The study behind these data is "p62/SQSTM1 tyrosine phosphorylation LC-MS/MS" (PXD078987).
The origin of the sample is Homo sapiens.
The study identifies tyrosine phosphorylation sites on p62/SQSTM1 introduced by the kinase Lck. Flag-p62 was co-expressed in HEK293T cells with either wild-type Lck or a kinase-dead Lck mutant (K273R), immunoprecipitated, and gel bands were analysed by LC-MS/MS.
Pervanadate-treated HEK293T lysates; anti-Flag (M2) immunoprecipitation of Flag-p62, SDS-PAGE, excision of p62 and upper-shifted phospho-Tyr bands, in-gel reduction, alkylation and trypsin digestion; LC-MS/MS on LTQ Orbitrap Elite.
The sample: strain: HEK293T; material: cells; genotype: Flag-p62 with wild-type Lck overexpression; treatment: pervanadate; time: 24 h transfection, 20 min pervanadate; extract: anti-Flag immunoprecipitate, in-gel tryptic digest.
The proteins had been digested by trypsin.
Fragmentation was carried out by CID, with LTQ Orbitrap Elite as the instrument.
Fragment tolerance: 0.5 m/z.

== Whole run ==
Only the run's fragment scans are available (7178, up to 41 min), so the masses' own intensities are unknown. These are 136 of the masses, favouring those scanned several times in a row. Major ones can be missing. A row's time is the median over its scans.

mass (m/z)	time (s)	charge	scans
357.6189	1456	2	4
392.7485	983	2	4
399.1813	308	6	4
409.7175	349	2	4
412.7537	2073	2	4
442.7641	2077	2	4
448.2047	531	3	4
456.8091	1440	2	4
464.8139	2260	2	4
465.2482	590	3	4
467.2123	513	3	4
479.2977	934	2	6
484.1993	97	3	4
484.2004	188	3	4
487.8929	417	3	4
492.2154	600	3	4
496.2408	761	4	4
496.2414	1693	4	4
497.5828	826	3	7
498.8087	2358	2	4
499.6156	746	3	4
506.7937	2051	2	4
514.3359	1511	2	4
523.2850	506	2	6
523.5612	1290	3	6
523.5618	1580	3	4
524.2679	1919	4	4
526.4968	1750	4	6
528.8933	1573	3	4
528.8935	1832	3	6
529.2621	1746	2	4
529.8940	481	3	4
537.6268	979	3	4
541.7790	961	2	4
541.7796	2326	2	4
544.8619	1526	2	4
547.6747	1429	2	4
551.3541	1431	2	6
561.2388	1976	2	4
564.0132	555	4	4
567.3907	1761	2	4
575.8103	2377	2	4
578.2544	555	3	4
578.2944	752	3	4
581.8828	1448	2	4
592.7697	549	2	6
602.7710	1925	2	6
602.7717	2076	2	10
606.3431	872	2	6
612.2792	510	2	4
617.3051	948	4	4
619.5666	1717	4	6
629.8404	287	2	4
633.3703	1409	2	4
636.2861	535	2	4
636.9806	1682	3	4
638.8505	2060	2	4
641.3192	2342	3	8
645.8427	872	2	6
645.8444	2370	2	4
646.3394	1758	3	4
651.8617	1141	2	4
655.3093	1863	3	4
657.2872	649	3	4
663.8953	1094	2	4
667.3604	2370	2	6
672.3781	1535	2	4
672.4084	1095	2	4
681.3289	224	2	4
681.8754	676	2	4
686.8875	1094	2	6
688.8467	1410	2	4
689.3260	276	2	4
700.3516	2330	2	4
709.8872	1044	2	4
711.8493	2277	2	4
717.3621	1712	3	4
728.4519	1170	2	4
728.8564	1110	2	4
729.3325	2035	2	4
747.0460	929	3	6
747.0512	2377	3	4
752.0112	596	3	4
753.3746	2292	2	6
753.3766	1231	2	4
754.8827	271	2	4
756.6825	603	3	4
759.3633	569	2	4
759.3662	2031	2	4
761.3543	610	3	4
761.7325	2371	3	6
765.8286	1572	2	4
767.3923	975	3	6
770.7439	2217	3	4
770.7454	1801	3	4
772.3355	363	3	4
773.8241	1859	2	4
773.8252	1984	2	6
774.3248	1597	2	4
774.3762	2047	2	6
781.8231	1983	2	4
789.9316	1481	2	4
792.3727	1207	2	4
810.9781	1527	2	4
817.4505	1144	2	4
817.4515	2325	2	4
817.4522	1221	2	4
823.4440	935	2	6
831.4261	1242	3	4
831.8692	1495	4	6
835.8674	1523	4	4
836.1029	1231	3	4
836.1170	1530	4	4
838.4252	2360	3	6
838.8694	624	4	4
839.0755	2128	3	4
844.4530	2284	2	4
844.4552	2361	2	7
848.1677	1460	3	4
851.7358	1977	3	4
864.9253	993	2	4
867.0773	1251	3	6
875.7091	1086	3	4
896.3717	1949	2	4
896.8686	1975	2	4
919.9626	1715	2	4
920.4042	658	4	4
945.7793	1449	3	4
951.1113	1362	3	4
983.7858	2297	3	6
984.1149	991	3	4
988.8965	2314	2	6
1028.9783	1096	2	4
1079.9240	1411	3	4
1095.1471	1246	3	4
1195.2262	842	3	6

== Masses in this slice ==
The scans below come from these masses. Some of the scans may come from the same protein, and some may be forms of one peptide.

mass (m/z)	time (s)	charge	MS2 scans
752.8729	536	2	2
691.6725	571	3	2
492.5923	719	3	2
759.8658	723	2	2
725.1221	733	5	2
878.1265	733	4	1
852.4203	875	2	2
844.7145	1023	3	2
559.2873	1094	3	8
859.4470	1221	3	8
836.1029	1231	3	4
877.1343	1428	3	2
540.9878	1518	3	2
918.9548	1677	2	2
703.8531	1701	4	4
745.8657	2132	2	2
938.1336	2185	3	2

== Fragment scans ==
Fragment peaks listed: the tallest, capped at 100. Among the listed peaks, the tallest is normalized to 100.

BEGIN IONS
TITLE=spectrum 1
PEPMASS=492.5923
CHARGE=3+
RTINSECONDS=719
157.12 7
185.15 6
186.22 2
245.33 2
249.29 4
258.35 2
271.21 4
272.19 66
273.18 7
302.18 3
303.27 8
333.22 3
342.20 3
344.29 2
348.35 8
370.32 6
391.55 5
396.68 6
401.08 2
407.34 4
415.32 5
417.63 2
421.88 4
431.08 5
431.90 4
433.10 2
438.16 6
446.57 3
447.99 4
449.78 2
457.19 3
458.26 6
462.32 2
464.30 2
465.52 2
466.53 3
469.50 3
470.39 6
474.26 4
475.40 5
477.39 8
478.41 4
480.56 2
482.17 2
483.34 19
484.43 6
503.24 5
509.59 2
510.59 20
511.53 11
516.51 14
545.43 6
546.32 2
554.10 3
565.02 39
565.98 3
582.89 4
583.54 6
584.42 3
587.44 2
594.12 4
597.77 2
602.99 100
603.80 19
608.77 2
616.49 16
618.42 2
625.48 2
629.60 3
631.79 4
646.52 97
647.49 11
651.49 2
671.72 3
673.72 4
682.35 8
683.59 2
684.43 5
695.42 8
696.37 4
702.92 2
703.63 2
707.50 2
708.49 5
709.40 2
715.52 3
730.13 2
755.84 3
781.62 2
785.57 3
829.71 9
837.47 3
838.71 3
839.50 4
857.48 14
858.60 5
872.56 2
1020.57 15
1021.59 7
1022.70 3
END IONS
Assigned peaks: y2 +PR 272.19, y4 +AD 458.26, y5 +E 587.44, y6 +P 684.43, y9(2+) +HLP 516.51, y10(2+) +P 565.02, y11(2+) +Y 646.52, b2 +AL 185.15, b6 695.42, b11(2+) 602.99, b6 isotope 696.37
Peptide: ALYPHLPPEADPR - 99%

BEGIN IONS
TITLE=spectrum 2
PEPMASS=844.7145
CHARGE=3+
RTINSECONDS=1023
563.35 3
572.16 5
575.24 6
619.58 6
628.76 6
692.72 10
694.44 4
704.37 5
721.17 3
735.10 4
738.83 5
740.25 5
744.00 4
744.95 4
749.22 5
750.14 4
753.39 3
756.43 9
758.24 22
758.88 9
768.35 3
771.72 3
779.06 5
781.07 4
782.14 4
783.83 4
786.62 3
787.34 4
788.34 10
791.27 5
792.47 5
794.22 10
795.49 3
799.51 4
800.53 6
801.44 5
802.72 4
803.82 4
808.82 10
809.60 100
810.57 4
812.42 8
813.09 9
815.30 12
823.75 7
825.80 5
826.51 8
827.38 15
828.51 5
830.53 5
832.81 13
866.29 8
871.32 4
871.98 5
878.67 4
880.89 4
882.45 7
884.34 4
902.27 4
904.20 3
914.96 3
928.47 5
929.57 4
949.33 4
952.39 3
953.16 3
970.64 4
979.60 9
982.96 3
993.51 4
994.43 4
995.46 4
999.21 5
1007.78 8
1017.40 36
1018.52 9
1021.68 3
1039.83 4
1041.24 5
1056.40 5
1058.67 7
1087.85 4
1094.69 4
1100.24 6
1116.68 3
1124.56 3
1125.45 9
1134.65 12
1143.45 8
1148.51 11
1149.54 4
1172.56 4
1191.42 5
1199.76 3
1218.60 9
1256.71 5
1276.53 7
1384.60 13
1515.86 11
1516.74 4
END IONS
Assigned peaks: y6 575.24, y7 +E 704.37, y8 +S 791.27, y10 +PE 1017.40, y11 +M 1148.51, y12 +Q 1276.53, b8 815.30, b9 +L 928.47, b13 1384.60, b13(2+) 692.72, b14(2+) +M 758.24, b18(2+) 979.60, b19(2+) +G 1007.78, b11-18 1125.45, b22-18(2+) 1134.65, b11 or b22(2+) 1143.45, b9 isotope 929.57, y10 isotope 1018.52, y11 isotope 1149.54
Peptide: EVDPSTGELQSLQMPESEGPSSLD - 90%

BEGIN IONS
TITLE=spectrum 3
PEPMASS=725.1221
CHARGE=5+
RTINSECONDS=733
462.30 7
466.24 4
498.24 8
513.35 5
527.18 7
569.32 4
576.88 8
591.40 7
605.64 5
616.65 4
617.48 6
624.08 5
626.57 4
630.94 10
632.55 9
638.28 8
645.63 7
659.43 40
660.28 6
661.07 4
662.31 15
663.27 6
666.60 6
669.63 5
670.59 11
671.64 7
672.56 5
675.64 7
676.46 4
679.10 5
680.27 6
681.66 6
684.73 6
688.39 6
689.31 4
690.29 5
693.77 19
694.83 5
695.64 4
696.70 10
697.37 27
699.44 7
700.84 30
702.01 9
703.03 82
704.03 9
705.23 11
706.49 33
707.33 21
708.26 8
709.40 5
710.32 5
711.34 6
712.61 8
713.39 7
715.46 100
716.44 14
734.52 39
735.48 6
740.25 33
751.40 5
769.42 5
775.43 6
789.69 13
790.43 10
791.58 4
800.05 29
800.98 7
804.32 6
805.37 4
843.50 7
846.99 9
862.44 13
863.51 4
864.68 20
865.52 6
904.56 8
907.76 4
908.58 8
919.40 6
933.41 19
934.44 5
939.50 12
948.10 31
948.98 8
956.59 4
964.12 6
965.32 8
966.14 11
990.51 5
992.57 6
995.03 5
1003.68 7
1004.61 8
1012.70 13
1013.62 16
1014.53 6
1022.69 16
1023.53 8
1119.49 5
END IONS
Assigned peaks: y11(2+) 630.94, y12(2+) +G 659.43, y13(2+) +S 703.03, y15(2+) +NC[Propionamide] 846.99, y16(2+) +D 904.56, y17(2+) +S 948.10, y17(3+) 632.55, y18(2+) +E 1012.70, b12(2+) 670.59, b13(2+) +Q 734.52, b14(2+) +M 800.05, b15(2+) +E 864.68, b18(2+) +SDN 1022.69, b19(3+) +C[Propionamide] 740.25, b18-18(2+) 1013.62
Peptide: KIALESEGRPEEQMESDNC[Propionamide]SGGDDDWTHLSSK - 35%

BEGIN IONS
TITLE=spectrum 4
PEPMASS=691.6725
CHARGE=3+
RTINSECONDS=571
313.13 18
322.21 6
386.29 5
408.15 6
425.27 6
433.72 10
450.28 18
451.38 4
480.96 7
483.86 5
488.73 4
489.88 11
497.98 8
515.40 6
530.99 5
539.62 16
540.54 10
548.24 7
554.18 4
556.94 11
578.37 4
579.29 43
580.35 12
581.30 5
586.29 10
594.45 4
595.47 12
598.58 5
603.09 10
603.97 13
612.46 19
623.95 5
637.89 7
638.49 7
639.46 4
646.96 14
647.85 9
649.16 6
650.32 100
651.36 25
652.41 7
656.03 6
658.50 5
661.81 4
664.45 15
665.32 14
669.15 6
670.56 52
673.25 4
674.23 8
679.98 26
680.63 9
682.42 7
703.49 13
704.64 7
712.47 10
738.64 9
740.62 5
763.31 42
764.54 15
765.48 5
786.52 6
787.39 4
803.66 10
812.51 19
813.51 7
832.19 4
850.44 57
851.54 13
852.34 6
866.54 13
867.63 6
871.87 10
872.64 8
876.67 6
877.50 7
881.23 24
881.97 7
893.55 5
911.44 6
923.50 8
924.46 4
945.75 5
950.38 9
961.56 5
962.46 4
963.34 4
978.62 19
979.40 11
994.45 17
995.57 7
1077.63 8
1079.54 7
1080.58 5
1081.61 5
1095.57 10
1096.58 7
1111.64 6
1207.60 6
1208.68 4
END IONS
Assigned peaks: y2 +M[Oxidation]R 322.21, y3 +Q 450.28, y4 +E 579.29, y5 +A 650.32, y6 +L 763.31, y7 +S 850.44, y8 +Q 978.62, y8(2+) 489.88, y9 +T 1079.54, y11 +GA 1207.60, y17(2+) 881.23, b3 +PSK 313.13, b7 638.49, b9 +VE 866.54, b9(2+) 433.72, b10 +G 923.50, b11 +A 994.45, b11(2+) 497.98, b12 +T 1095.57, b13(2+) +Q 612.46, b14(2+) +S 656.03, b15(2+) +L 712.47, b17(2+) +AE 812.51, b19(2+) +QM[Oxidation] 950.38, y11-18(2+) 595.47, b14-18(2+) 646.96, b15-18(2+) 703.49, b17-18(2+) or y15(2+) 803.66, y3 isotope 451.38, y4 isotope 580.35, y5 isotope 651.36, y7 isotope 851.54, b9 isotope 867.63, b10 isotope 924.46, b11 isotope 995.57, y9 isotope 1080.58, b12 isotope 1096.58, y11 isotope 1208.68
Peptide: PSKPGGNVEGATQSLAEQM[Oxidation]R - 99%

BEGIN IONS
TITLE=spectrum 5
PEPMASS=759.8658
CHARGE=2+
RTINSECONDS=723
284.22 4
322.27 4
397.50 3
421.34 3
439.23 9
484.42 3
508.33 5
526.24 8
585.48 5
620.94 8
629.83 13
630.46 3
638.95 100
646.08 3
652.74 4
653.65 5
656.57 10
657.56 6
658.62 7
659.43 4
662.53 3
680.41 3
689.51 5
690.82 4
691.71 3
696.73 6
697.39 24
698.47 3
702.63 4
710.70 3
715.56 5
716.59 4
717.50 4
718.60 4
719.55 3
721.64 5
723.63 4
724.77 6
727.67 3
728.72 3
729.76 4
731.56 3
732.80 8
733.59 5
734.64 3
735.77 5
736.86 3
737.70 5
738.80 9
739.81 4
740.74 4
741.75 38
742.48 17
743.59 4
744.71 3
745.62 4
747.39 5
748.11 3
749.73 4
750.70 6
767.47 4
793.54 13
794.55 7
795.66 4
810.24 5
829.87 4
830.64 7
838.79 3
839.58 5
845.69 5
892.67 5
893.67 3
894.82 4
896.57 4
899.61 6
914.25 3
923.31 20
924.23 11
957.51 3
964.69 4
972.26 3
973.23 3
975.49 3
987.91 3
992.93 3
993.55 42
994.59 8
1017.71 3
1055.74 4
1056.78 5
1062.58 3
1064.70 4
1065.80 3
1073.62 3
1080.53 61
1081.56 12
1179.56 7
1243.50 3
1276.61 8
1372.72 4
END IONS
Assigned peaks: y6 680.41, y9 +PES 993.55, y10 +S 1080.53, y11 +V 1179.56, y12 +P 1276.61, y12(2+) 638.95, b4 439.23, b5 +S 526.24, b12 1243.50, b13 +E 1372.72, y9-18 975.49, y12-18(2+) 629.83, b3-18 322.27, b4-18 421.34, b5-18 508.33, y9 isotope 994.59, y10 isotope 1081.56
Peptide: [Formyl]-LTPVSPESSSTEEK - 85%

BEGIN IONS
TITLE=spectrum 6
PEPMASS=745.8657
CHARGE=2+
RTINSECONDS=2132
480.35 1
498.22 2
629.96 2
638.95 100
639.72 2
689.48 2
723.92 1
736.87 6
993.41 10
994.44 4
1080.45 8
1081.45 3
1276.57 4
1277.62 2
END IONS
Against scan 5, this peptide measures about 28.00 Da lighter. The peaks in common include scan 5's y9, y10, y12 and y12(2+). Moved by the same mass: that scan's b5 to 498.22.
Assigned peaks: y9 993.41, y10 +S 1080.45, y12 +PV 1276.57, y12(2+) 638.95, y13(2+) +T 689.48, b5 498.22, y12-18(2+) 629.96, b5-18 480.35, precursor-18(2+) 736.87, y9 isotope 994.44, y10 isotope 1081.45, y12 isotope 1277.62
Peptide: LTPVSPESSSTEEK - 90%

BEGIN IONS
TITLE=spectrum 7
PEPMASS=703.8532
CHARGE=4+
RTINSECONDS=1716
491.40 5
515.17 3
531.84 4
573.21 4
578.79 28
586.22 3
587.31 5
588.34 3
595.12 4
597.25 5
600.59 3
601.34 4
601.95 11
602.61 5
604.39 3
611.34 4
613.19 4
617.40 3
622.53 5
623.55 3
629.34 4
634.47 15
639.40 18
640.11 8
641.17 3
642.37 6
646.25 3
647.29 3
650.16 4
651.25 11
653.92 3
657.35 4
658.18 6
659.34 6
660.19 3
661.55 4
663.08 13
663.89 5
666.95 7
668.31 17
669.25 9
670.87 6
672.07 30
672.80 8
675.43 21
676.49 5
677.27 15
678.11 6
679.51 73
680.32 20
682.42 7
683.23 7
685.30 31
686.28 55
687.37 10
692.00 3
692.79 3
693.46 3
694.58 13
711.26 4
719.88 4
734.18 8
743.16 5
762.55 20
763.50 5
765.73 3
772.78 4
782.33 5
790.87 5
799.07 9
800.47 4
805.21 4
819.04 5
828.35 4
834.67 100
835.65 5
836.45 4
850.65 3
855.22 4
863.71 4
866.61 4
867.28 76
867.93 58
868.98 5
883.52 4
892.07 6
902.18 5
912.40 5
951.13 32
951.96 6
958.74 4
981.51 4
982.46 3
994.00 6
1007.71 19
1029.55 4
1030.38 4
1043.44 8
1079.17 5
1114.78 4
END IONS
Assigned peaks: y12(2+) 677.27, y14(2+) +GI 762.55, y16(2+) +PL 867.93, y16(3+) 578.79, y17(2+) +S[Phospho] 951.13, y17(3+) 634.47, y18(2+) +L 1007.71, y18(3+) 672.07, y19(2+) +A 1043.44, b6 586.22, b7 +A 657.35, b10 +AAL 912.40, b11-98 981.51, precursor-98(4+) 679.51
Peptide: NVGESVAAALS[Phospho]PLGIEVDIDVEHGGKR - 95%

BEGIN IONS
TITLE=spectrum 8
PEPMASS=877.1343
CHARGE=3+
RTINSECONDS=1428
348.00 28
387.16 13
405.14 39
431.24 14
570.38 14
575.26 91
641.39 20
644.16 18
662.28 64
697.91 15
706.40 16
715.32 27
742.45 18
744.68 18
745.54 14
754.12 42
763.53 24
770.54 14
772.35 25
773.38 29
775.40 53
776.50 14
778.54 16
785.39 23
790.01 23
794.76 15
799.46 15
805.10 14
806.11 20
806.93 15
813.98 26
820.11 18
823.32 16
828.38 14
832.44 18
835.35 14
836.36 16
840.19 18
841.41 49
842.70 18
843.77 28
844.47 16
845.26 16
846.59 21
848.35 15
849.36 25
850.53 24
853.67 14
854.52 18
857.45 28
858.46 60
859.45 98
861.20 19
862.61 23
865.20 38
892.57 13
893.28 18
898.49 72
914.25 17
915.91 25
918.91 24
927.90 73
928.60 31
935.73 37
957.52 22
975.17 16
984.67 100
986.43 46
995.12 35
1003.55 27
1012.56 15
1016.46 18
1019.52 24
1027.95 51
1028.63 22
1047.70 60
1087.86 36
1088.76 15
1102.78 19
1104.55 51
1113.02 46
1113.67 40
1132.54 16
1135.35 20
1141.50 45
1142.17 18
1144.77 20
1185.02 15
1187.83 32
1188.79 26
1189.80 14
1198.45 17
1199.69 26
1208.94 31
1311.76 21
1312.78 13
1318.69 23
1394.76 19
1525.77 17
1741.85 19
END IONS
Assigned peaks: y4 405.14, y6 +GL 575.26, y7 +S 662.28, y8 +I 775.40, y10 +DI 1003.55, y11 +T 1104.55, y13 +TI 1318.69, y18(2+) 915.91, y20(2+) +TG 995.12, y22(2+) +DA 1087.86, y23(2+) +L 1144.77, y24(2+) +E 1208.94, b5 570.38, b6 +A 641.39, b7 +T 742.45, b8 +G 799.46, b9 +V 898.49, b10 +N 1012.56, b13 +ADI 1311.76, b15 +TI 1525.77, b15(2+) 763.53, b16(2+) +T 813.98, b17 +D 1741.85, b18(2+) +I 927.90, b19(2+) +I 984.67, b20(2+) +S 1027.95, b22(2+) +GL 1113.02, b23(2+) +G 1141.50, b24(2+) +S 1185.02, y4-18 387.16, b14-18(2+) 697.91, b16-18(2+) 805.10, b17-18(2+) 862.61, b18-18(2+) 918.91, b21-18(2+) 1047.70, b23-18(2+) 1132.54, y8 isotope 776.50, b13 isotope 1312.78
Peptide: LVELDATGVNADITITDIISGLGSNK - 99%

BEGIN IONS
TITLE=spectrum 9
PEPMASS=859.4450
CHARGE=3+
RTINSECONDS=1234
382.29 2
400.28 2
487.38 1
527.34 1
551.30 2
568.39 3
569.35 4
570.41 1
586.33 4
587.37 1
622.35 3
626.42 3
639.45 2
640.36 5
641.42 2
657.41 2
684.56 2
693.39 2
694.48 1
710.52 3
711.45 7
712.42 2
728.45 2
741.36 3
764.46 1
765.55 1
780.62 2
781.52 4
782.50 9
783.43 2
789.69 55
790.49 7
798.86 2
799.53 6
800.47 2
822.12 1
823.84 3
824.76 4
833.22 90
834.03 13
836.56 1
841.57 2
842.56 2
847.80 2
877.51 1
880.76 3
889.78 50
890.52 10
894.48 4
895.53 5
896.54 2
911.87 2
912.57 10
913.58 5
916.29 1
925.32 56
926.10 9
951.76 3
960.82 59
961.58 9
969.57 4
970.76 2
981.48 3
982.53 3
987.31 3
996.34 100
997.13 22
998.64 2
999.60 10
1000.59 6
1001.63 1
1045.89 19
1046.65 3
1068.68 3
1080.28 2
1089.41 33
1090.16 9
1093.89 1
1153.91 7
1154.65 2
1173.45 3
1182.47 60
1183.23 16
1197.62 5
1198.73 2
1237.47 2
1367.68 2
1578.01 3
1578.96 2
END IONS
Against scan 7, this peptide measures about 236.07 Da lighter. The peaks in common include that scan's b6, b7 and b10. Shifted by that mass, divided by the ion's charge: that scan's y17(2+) to 833.22 (y16(2+) here), y18(2+) to 889.78 (y17(2+) here), y19(2+) to 925.32 (y18(2+) here).
Assigned peaks: y6 626.42, y7 +D 741.36, y9 +DI 969.57, y11 +EV 1197.62, y13 +GI 1367.68, y15 +PL 1578.01, y15(2+) 789.69, y16(2+) +S 833.22, y17(2+) +L 889.78, y18(2+) +A 925.32, y19(2+) +A 960.82, y20(2+) +A 996.34, y21(2+) +V 1045.89, y22(2+) +S 1089.41, y23(2+) +E 1153.91, y24(2+) +G 1182.47, b6 586.33, b7 +A 657.41, b8 +A 728.45, b9 +A 799.53, b10 +L 912.57, b11 +S 999.60, b6-18 568.39, b6-17 569.35, b7-17 640.36, b8-18 710.52, b8-17 711.45, b9-18 781.52, b9-17 782.50, b10-18 894.48, b10-17 895.53, b11-18 981.48, b6-17 isotope 570.41, b6 isotope 587.37, b7-17 isotope 641.42, b8-17 isotope 712.42, b9-17 isotope 783.43, b9 isotope 800.47, b10-17 isotope 896.54, b10 isotope 913.58, y9 isotope 970.76, b11 isotope 1000.59, y11 isotope 1198.73, y15 isotope 1578.96
Peptide: NVGESVAAALSPLGIEVDIDVEHGGK - 99%

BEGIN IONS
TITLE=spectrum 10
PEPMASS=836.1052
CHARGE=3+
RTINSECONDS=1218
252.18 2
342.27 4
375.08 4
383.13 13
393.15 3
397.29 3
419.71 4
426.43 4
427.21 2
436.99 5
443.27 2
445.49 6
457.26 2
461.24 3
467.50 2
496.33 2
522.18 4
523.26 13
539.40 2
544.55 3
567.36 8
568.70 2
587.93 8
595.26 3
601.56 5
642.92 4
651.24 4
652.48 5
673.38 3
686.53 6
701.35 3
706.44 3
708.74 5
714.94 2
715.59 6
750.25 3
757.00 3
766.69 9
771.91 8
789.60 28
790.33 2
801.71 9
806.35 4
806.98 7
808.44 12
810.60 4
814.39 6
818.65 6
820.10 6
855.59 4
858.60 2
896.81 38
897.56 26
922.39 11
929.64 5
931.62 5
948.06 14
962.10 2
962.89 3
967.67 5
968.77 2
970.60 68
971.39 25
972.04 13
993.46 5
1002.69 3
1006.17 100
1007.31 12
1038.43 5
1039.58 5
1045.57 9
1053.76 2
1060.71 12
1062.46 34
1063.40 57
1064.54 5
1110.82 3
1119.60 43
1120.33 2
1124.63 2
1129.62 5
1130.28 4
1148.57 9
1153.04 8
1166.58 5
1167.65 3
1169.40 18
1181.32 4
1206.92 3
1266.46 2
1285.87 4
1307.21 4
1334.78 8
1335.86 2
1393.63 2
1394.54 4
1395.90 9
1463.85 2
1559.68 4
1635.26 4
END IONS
Assigned peaks: -
Peptide: no peptide assigned

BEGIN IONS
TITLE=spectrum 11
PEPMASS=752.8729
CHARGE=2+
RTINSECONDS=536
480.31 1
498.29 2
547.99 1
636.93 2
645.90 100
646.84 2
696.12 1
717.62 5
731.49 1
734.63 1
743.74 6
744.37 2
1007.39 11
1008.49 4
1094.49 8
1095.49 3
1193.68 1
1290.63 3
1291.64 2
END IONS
Assigned peaks: y9 1007.39, y10 +S 1094.49, y12 +PV 1290.63, y12(2+) 645.90, b5 498.29, y12-18(2+) 636.93, b5-18 480.31, precursor-18(2+) 743.74, y9 isotope 1008.49, y10 isotope 1095.49, y12 isotope 1291.64
Peptide: LTPVSPE[Methyl]SSSTEEK - 10%; alternatively LTPVSPESSSTEE[Methyl]K - 10%; alternatively LTPVSPESSSTE[Methyl]EK - 10%
The doubt is over which residue is modified.

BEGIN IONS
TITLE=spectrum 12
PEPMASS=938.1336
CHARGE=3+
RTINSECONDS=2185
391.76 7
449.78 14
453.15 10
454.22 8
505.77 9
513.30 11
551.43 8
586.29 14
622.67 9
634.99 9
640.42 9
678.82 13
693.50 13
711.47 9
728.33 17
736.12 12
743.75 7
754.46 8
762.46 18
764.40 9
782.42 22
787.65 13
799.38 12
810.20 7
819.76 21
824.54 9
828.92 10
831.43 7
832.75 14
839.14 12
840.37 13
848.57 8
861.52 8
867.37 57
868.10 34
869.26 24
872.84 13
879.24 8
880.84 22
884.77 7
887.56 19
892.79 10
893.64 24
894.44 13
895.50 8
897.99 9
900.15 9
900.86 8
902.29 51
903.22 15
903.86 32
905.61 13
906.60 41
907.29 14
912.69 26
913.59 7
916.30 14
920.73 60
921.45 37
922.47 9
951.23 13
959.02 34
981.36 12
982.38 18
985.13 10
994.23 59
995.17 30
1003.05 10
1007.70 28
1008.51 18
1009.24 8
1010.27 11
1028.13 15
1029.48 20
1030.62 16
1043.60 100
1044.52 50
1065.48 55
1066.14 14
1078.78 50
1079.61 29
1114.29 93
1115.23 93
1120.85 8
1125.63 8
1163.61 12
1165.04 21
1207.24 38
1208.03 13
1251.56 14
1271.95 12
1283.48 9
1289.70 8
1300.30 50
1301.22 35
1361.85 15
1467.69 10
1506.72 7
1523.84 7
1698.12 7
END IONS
Same neutral mass as scan 7, in a different charge state, but 8 min later. The peaks in common include that scan's b6, y14(2+), y17(2+) and y18(2+).
Assigned peaks: y7 782.42, y7(2+) 391.76, y9(2+) +ID 505.77, y10 +D 1125.63, y14 1523.84, y14(2+) 762.46, y17(2+) +S[Phospho]PL 951.23, y18(2+) +L 1007.70, y20(2+) +AA 1078.78, y21(2+) +A 1114.29, y22(2+) +V 1163.61, y23(2+) +S 1207.24, y24(2+) +E 1271.95, y25(2+) +G 1300.30, b6 586.29, b8 +AA 728.33, b9 +A 799.38, b13 1289.70, b21(2+) 1065.48, y7-18 764.40, y14-17 1506.72, y15-18(2+) 810.20, y19-98(2+) 994.23, b11-98 981.36, y16(2+) or y25(3+) 867.37, b18(2+) or y17-98(2+) 902.29, precursor-98(3+) 905.61
Peptide: NVGESVAAALS[Phospho]PLGIEVDIDVEHGGKR - 95%

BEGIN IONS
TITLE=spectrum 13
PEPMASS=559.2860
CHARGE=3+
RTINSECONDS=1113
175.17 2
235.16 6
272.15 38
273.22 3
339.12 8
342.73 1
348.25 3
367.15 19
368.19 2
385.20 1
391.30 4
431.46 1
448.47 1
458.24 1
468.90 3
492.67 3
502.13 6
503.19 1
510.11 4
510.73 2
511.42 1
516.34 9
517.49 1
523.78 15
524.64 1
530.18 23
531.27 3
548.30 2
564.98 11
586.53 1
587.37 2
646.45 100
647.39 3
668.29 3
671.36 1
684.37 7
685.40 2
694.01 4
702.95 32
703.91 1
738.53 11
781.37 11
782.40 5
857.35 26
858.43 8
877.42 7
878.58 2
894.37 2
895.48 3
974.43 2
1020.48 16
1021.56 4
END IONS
Against scan 1, this peptide measures about 200.08 Da heavier. The peaks in common include that scan's y6, y10(2+) and y11(2+). Shifted by that mass: scan 1's b6 to 895.48 (b8 here).
Assigned peaks: y6 684.37, y7 +P 781.37, y7(2+) 391.30, y8 +L 894.37, y10(2+) +PH 564.98, y11(2+) +Y 646.45, y13(2+) +AL 738.53, y13(3+) 492.67, b5 548.30, b7 +PH 782.40, b8 +L 895.48, b4-18 367.15, b5-18 530.18, y2 or b3 272.15, y9(2+) or y14(3+) 516.34, y12(2+) or b13(2+) 702.95, b4-18 isotope 368.19, b5-18 isotope 531.27, y6 isotope 685.40
Peptide: EAALYPHLPPEADPR - 99%

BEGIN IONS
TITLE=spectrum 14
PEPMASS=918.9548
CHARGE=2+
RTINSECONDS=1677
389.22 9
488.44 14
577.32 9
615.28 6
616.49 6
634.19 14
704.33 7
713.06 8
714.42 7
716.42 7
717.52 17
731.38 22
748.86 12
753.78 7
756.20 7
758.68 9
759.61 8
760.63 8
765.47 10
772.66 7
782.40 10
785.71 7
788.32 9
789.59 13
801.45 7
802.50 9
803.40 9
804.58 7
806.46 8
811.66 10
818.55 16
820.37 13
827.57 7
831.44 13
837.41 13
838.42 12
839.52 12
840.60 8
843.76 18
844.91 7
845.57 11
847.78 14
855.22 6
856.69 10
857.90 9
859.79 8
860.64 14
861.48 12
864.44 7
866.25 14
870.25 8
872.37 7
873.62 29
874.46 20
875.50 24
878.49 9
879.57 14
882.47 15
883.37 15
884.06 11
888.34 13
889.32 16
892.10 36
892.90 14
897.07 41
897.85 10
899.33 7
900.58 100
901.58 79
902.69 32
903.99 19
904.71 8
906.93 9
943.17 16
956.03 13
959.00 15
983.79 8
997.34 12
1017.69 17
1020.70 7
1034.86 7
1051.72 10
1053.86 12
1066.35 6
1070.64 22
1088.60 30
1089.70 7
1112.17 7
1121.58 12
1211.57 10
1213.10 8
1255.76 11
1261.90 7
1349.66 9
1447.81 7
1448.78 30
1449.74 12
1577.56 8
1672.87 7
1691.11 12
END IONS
Assigned peaks: y3 +EIK 389.22, y4 +V 488.44, y5 +Q 616.49, y6 +T 717.52, y7 +Q 845.57, y9 +DG 1017.69, y10 +A 1088.60, b5 577.32, b8 +TAA 820.37, b13 1349.66, b14 +V 1448.78, y7-18 827.57, y10-18 1070.64, b7-18 731.38, b8-18 802.50, b8-17 803.40, b16-18 1672.87, y10 isotope 1089.70, b14 isotope 1449.74
Peptide: [Formyl]-SQVFSTAADGQTQVEIK - 85%

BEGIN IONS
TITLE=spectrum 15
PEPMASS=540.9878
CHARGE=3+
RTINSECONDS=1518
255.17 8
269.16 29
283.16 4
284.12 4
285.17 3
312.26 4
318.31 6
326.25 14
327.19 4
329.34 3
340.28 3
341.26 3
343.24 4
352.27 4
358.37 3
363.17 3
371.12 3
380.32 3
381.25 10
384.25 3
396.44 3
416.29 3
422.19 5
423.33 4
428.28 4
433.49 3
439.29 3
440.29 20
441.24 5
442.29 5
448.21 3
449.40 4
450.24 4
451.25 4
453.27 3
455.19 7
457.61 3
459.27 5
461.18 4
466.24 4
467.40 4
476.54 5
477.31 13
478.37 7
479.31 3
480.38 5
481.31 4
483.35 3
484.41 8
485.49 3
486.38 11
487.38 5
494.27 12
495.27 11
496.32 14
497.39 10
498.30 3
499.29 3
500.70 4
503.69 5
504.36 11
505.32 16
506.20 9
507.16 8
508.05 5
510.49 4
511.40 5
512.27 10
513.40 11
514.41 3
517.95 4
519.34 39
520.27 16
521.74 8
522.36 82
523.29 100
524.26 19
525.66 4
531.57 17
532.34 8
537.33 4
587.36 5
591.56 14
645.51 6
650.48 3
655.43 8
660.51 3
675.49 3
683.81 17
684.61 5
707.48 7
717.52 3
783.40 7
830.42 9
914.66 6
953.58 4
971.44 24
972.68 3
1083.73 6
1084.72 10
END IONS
Assigned peaks: y3 +APR 343.24, y5 +PP 537.33, y5(2+) 269.16, y6 +I 650.48, y7 +G 707.48, y13(2+) 683.81, b3 +[Formyl]-LLG 312.26, b5 +QF 587.36, b8 +TLI 914.66, b9 +G 971.44, b9(2+) 486.38, b10 +I 1084.72, y5-18 519.34, b9-18(2+) 477.31, y4 or b4 440.29, y11(2+) or b11(2+) 591.56, y5-18 isotope 520.27
Peptide: [Formyl]-LLGQFTLIGIPPAPR - 85%

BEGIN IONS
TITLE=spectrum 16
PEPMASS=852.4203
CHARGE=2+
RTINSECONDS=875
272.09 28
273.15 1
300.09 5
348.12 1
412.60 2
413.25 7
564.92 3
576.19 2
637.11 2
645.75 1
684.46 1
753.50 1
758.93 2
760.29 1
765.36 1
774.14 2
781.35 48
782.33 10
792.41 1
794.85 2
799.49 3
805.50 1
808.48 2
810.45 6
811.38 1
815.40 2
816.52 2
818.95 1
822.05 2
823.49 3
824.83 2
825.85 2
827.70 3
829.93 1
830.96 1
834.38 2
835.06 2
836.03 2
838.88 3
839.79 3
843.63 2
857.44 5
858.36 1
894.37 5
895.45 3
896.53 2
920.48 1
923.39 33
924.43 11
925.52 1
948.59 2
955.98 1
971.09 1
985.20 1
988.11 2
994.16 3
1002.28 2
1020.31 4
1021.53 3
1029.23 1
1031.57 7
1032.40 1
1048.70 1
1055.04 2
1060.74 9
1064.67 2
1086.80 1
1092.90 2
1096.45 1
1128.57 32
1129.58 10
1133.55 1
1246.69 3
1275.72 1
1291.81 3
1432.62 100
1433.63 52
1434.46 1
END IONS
Relative to scan 13, this peptide measures about 27.99 Da heavier. The peaks in common include scan 13's y7, y8 and y10(2+). Shifted by that mass: that scan's b7 to 810.45, b8 to 923.39.
Assigned peaks: y7 781.35, y8 +L 894.37, y9 +H 1031.57, y10 +P 1128.57, y10(2+) 564.92, y11 +Y 1291.81, y14(2+) +AAL 774.14, b3 +[Formyl]-EAA 300.09, b4 +L 413.25, b7 +YPH 810.45, b8 +L 923.39, b9 +P 1020.31, b11 +PE 1246.69, b13 +AD 1432.62, y2 or a3 272.09, y7 isotope 782.33, b7 isotope 811.38, b8 isotope 924.43, y9 isotope 1032.40, y10 isotope 1129.58, b13 isotope 1433.63
Peptide: [Formyl]-EAALYPHLPPEADPR - 85%

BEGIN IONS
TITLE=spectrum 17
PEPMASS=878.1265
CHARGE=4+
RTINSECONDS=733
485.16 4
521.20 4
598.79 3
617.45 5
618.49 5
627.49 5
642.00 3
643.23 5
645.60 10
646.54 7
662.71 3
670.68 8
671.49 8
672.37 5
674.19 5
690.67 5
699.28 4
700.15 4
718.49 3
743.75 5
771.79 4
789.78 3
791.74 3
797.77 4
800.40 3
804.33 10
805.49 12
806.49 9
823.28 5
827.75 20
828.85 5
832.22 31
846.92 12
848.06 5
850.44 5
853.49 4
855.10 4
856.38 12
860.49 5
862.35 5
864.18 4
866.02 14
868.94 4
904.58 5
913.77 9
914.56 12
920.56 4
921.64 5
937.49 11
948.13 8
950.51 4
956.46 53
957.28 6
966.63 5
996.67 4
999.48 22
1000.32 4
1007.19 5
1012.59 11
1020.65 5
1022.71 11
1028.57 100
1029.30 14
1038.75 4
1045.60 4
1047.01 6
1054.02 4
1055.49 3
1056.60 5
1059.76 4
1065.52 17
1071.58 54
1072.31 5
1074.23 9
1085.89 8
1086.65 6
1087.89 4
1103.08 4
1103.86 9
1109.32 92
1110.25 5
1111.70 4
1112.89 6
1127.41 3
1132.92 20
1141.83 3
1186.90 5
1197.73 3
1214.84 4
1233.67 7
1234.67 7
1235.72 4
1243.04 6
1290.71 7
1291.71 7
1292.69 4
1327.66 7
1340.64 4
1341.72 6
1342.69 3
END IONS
Assigned peaks: -
Peptide: unknown

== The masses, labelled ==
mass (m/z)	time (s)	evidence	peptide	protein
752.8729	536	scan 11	LTPVSPE[Methyl]SSSTEEK (only a guess)	SQSTM1, if the peptide is right
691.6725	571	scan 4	PSKPGGNVEGATQSLAEQM[Oxidation]R	SQSTM1
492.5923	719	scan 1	ALYPHLPPEADPR	SQSTM1
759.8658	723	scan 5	[Formyl]-LTPVSPESSSTEEK	SQSTM1
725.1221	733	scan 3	KIALESEGRPEEQMESDNC[Propionamide]SGGDDDWTHLSSK (only a guess)	SQSTM1, if the peptide is right
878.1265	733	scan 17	unlabelled	-
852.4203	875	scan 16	[Formyl]-EAALYPHLPPEADPR	SQSTM1
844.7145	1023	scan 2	EVDPSTGELQSLQMPESEGPSSLD	SQSTM1
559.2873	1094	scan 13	EAALYPHLPPEADPR	SQSTM1
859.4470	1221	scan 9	NVGESVAAALSPLGIEVDIDVEHGGK	SQSTM1
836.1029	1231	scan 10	unlabelled	-
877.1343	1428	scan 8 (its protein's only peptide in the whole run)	LVELDATGVNADITITDIISGLGSNK	ZYG11B (rests on one peptide)
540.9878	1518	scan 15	[Formyl]-LLGQFTLIGIPPAPR	HSPA9
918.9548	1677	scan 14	[Formyl]-SQVFSTAADGQTQVEIK	HSPA9
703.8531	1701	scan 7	NVGESVAAALS[Phospho]PLGIEVDIDVEHGGKR	SQSTM1
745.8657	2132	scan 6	LTPVSPESSSTEEK	SQSTM1
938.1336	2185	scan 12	NVGESVAAALS[Phospho]PLGIEVDIDVEHGGKR	SQSTM1

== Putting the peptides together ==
- Scans 1, 2, 4, 5, 6, 7, 9, 12, 13 and 16: 7 peptides of Sequestosome-1 (SQSTM1, Q13501). These scans cover residues 239-265, 268-281, 293-312, 345-368 and 379-393 of its 440 residues. Scans 3 and 11 may belong here too.
- Scans 14 and 15: 2 peptides of Stress-70 protein, mitochondrial (HSPA9, P38646). These scans cover residues 469-485 and 499-513 of its 679 residues.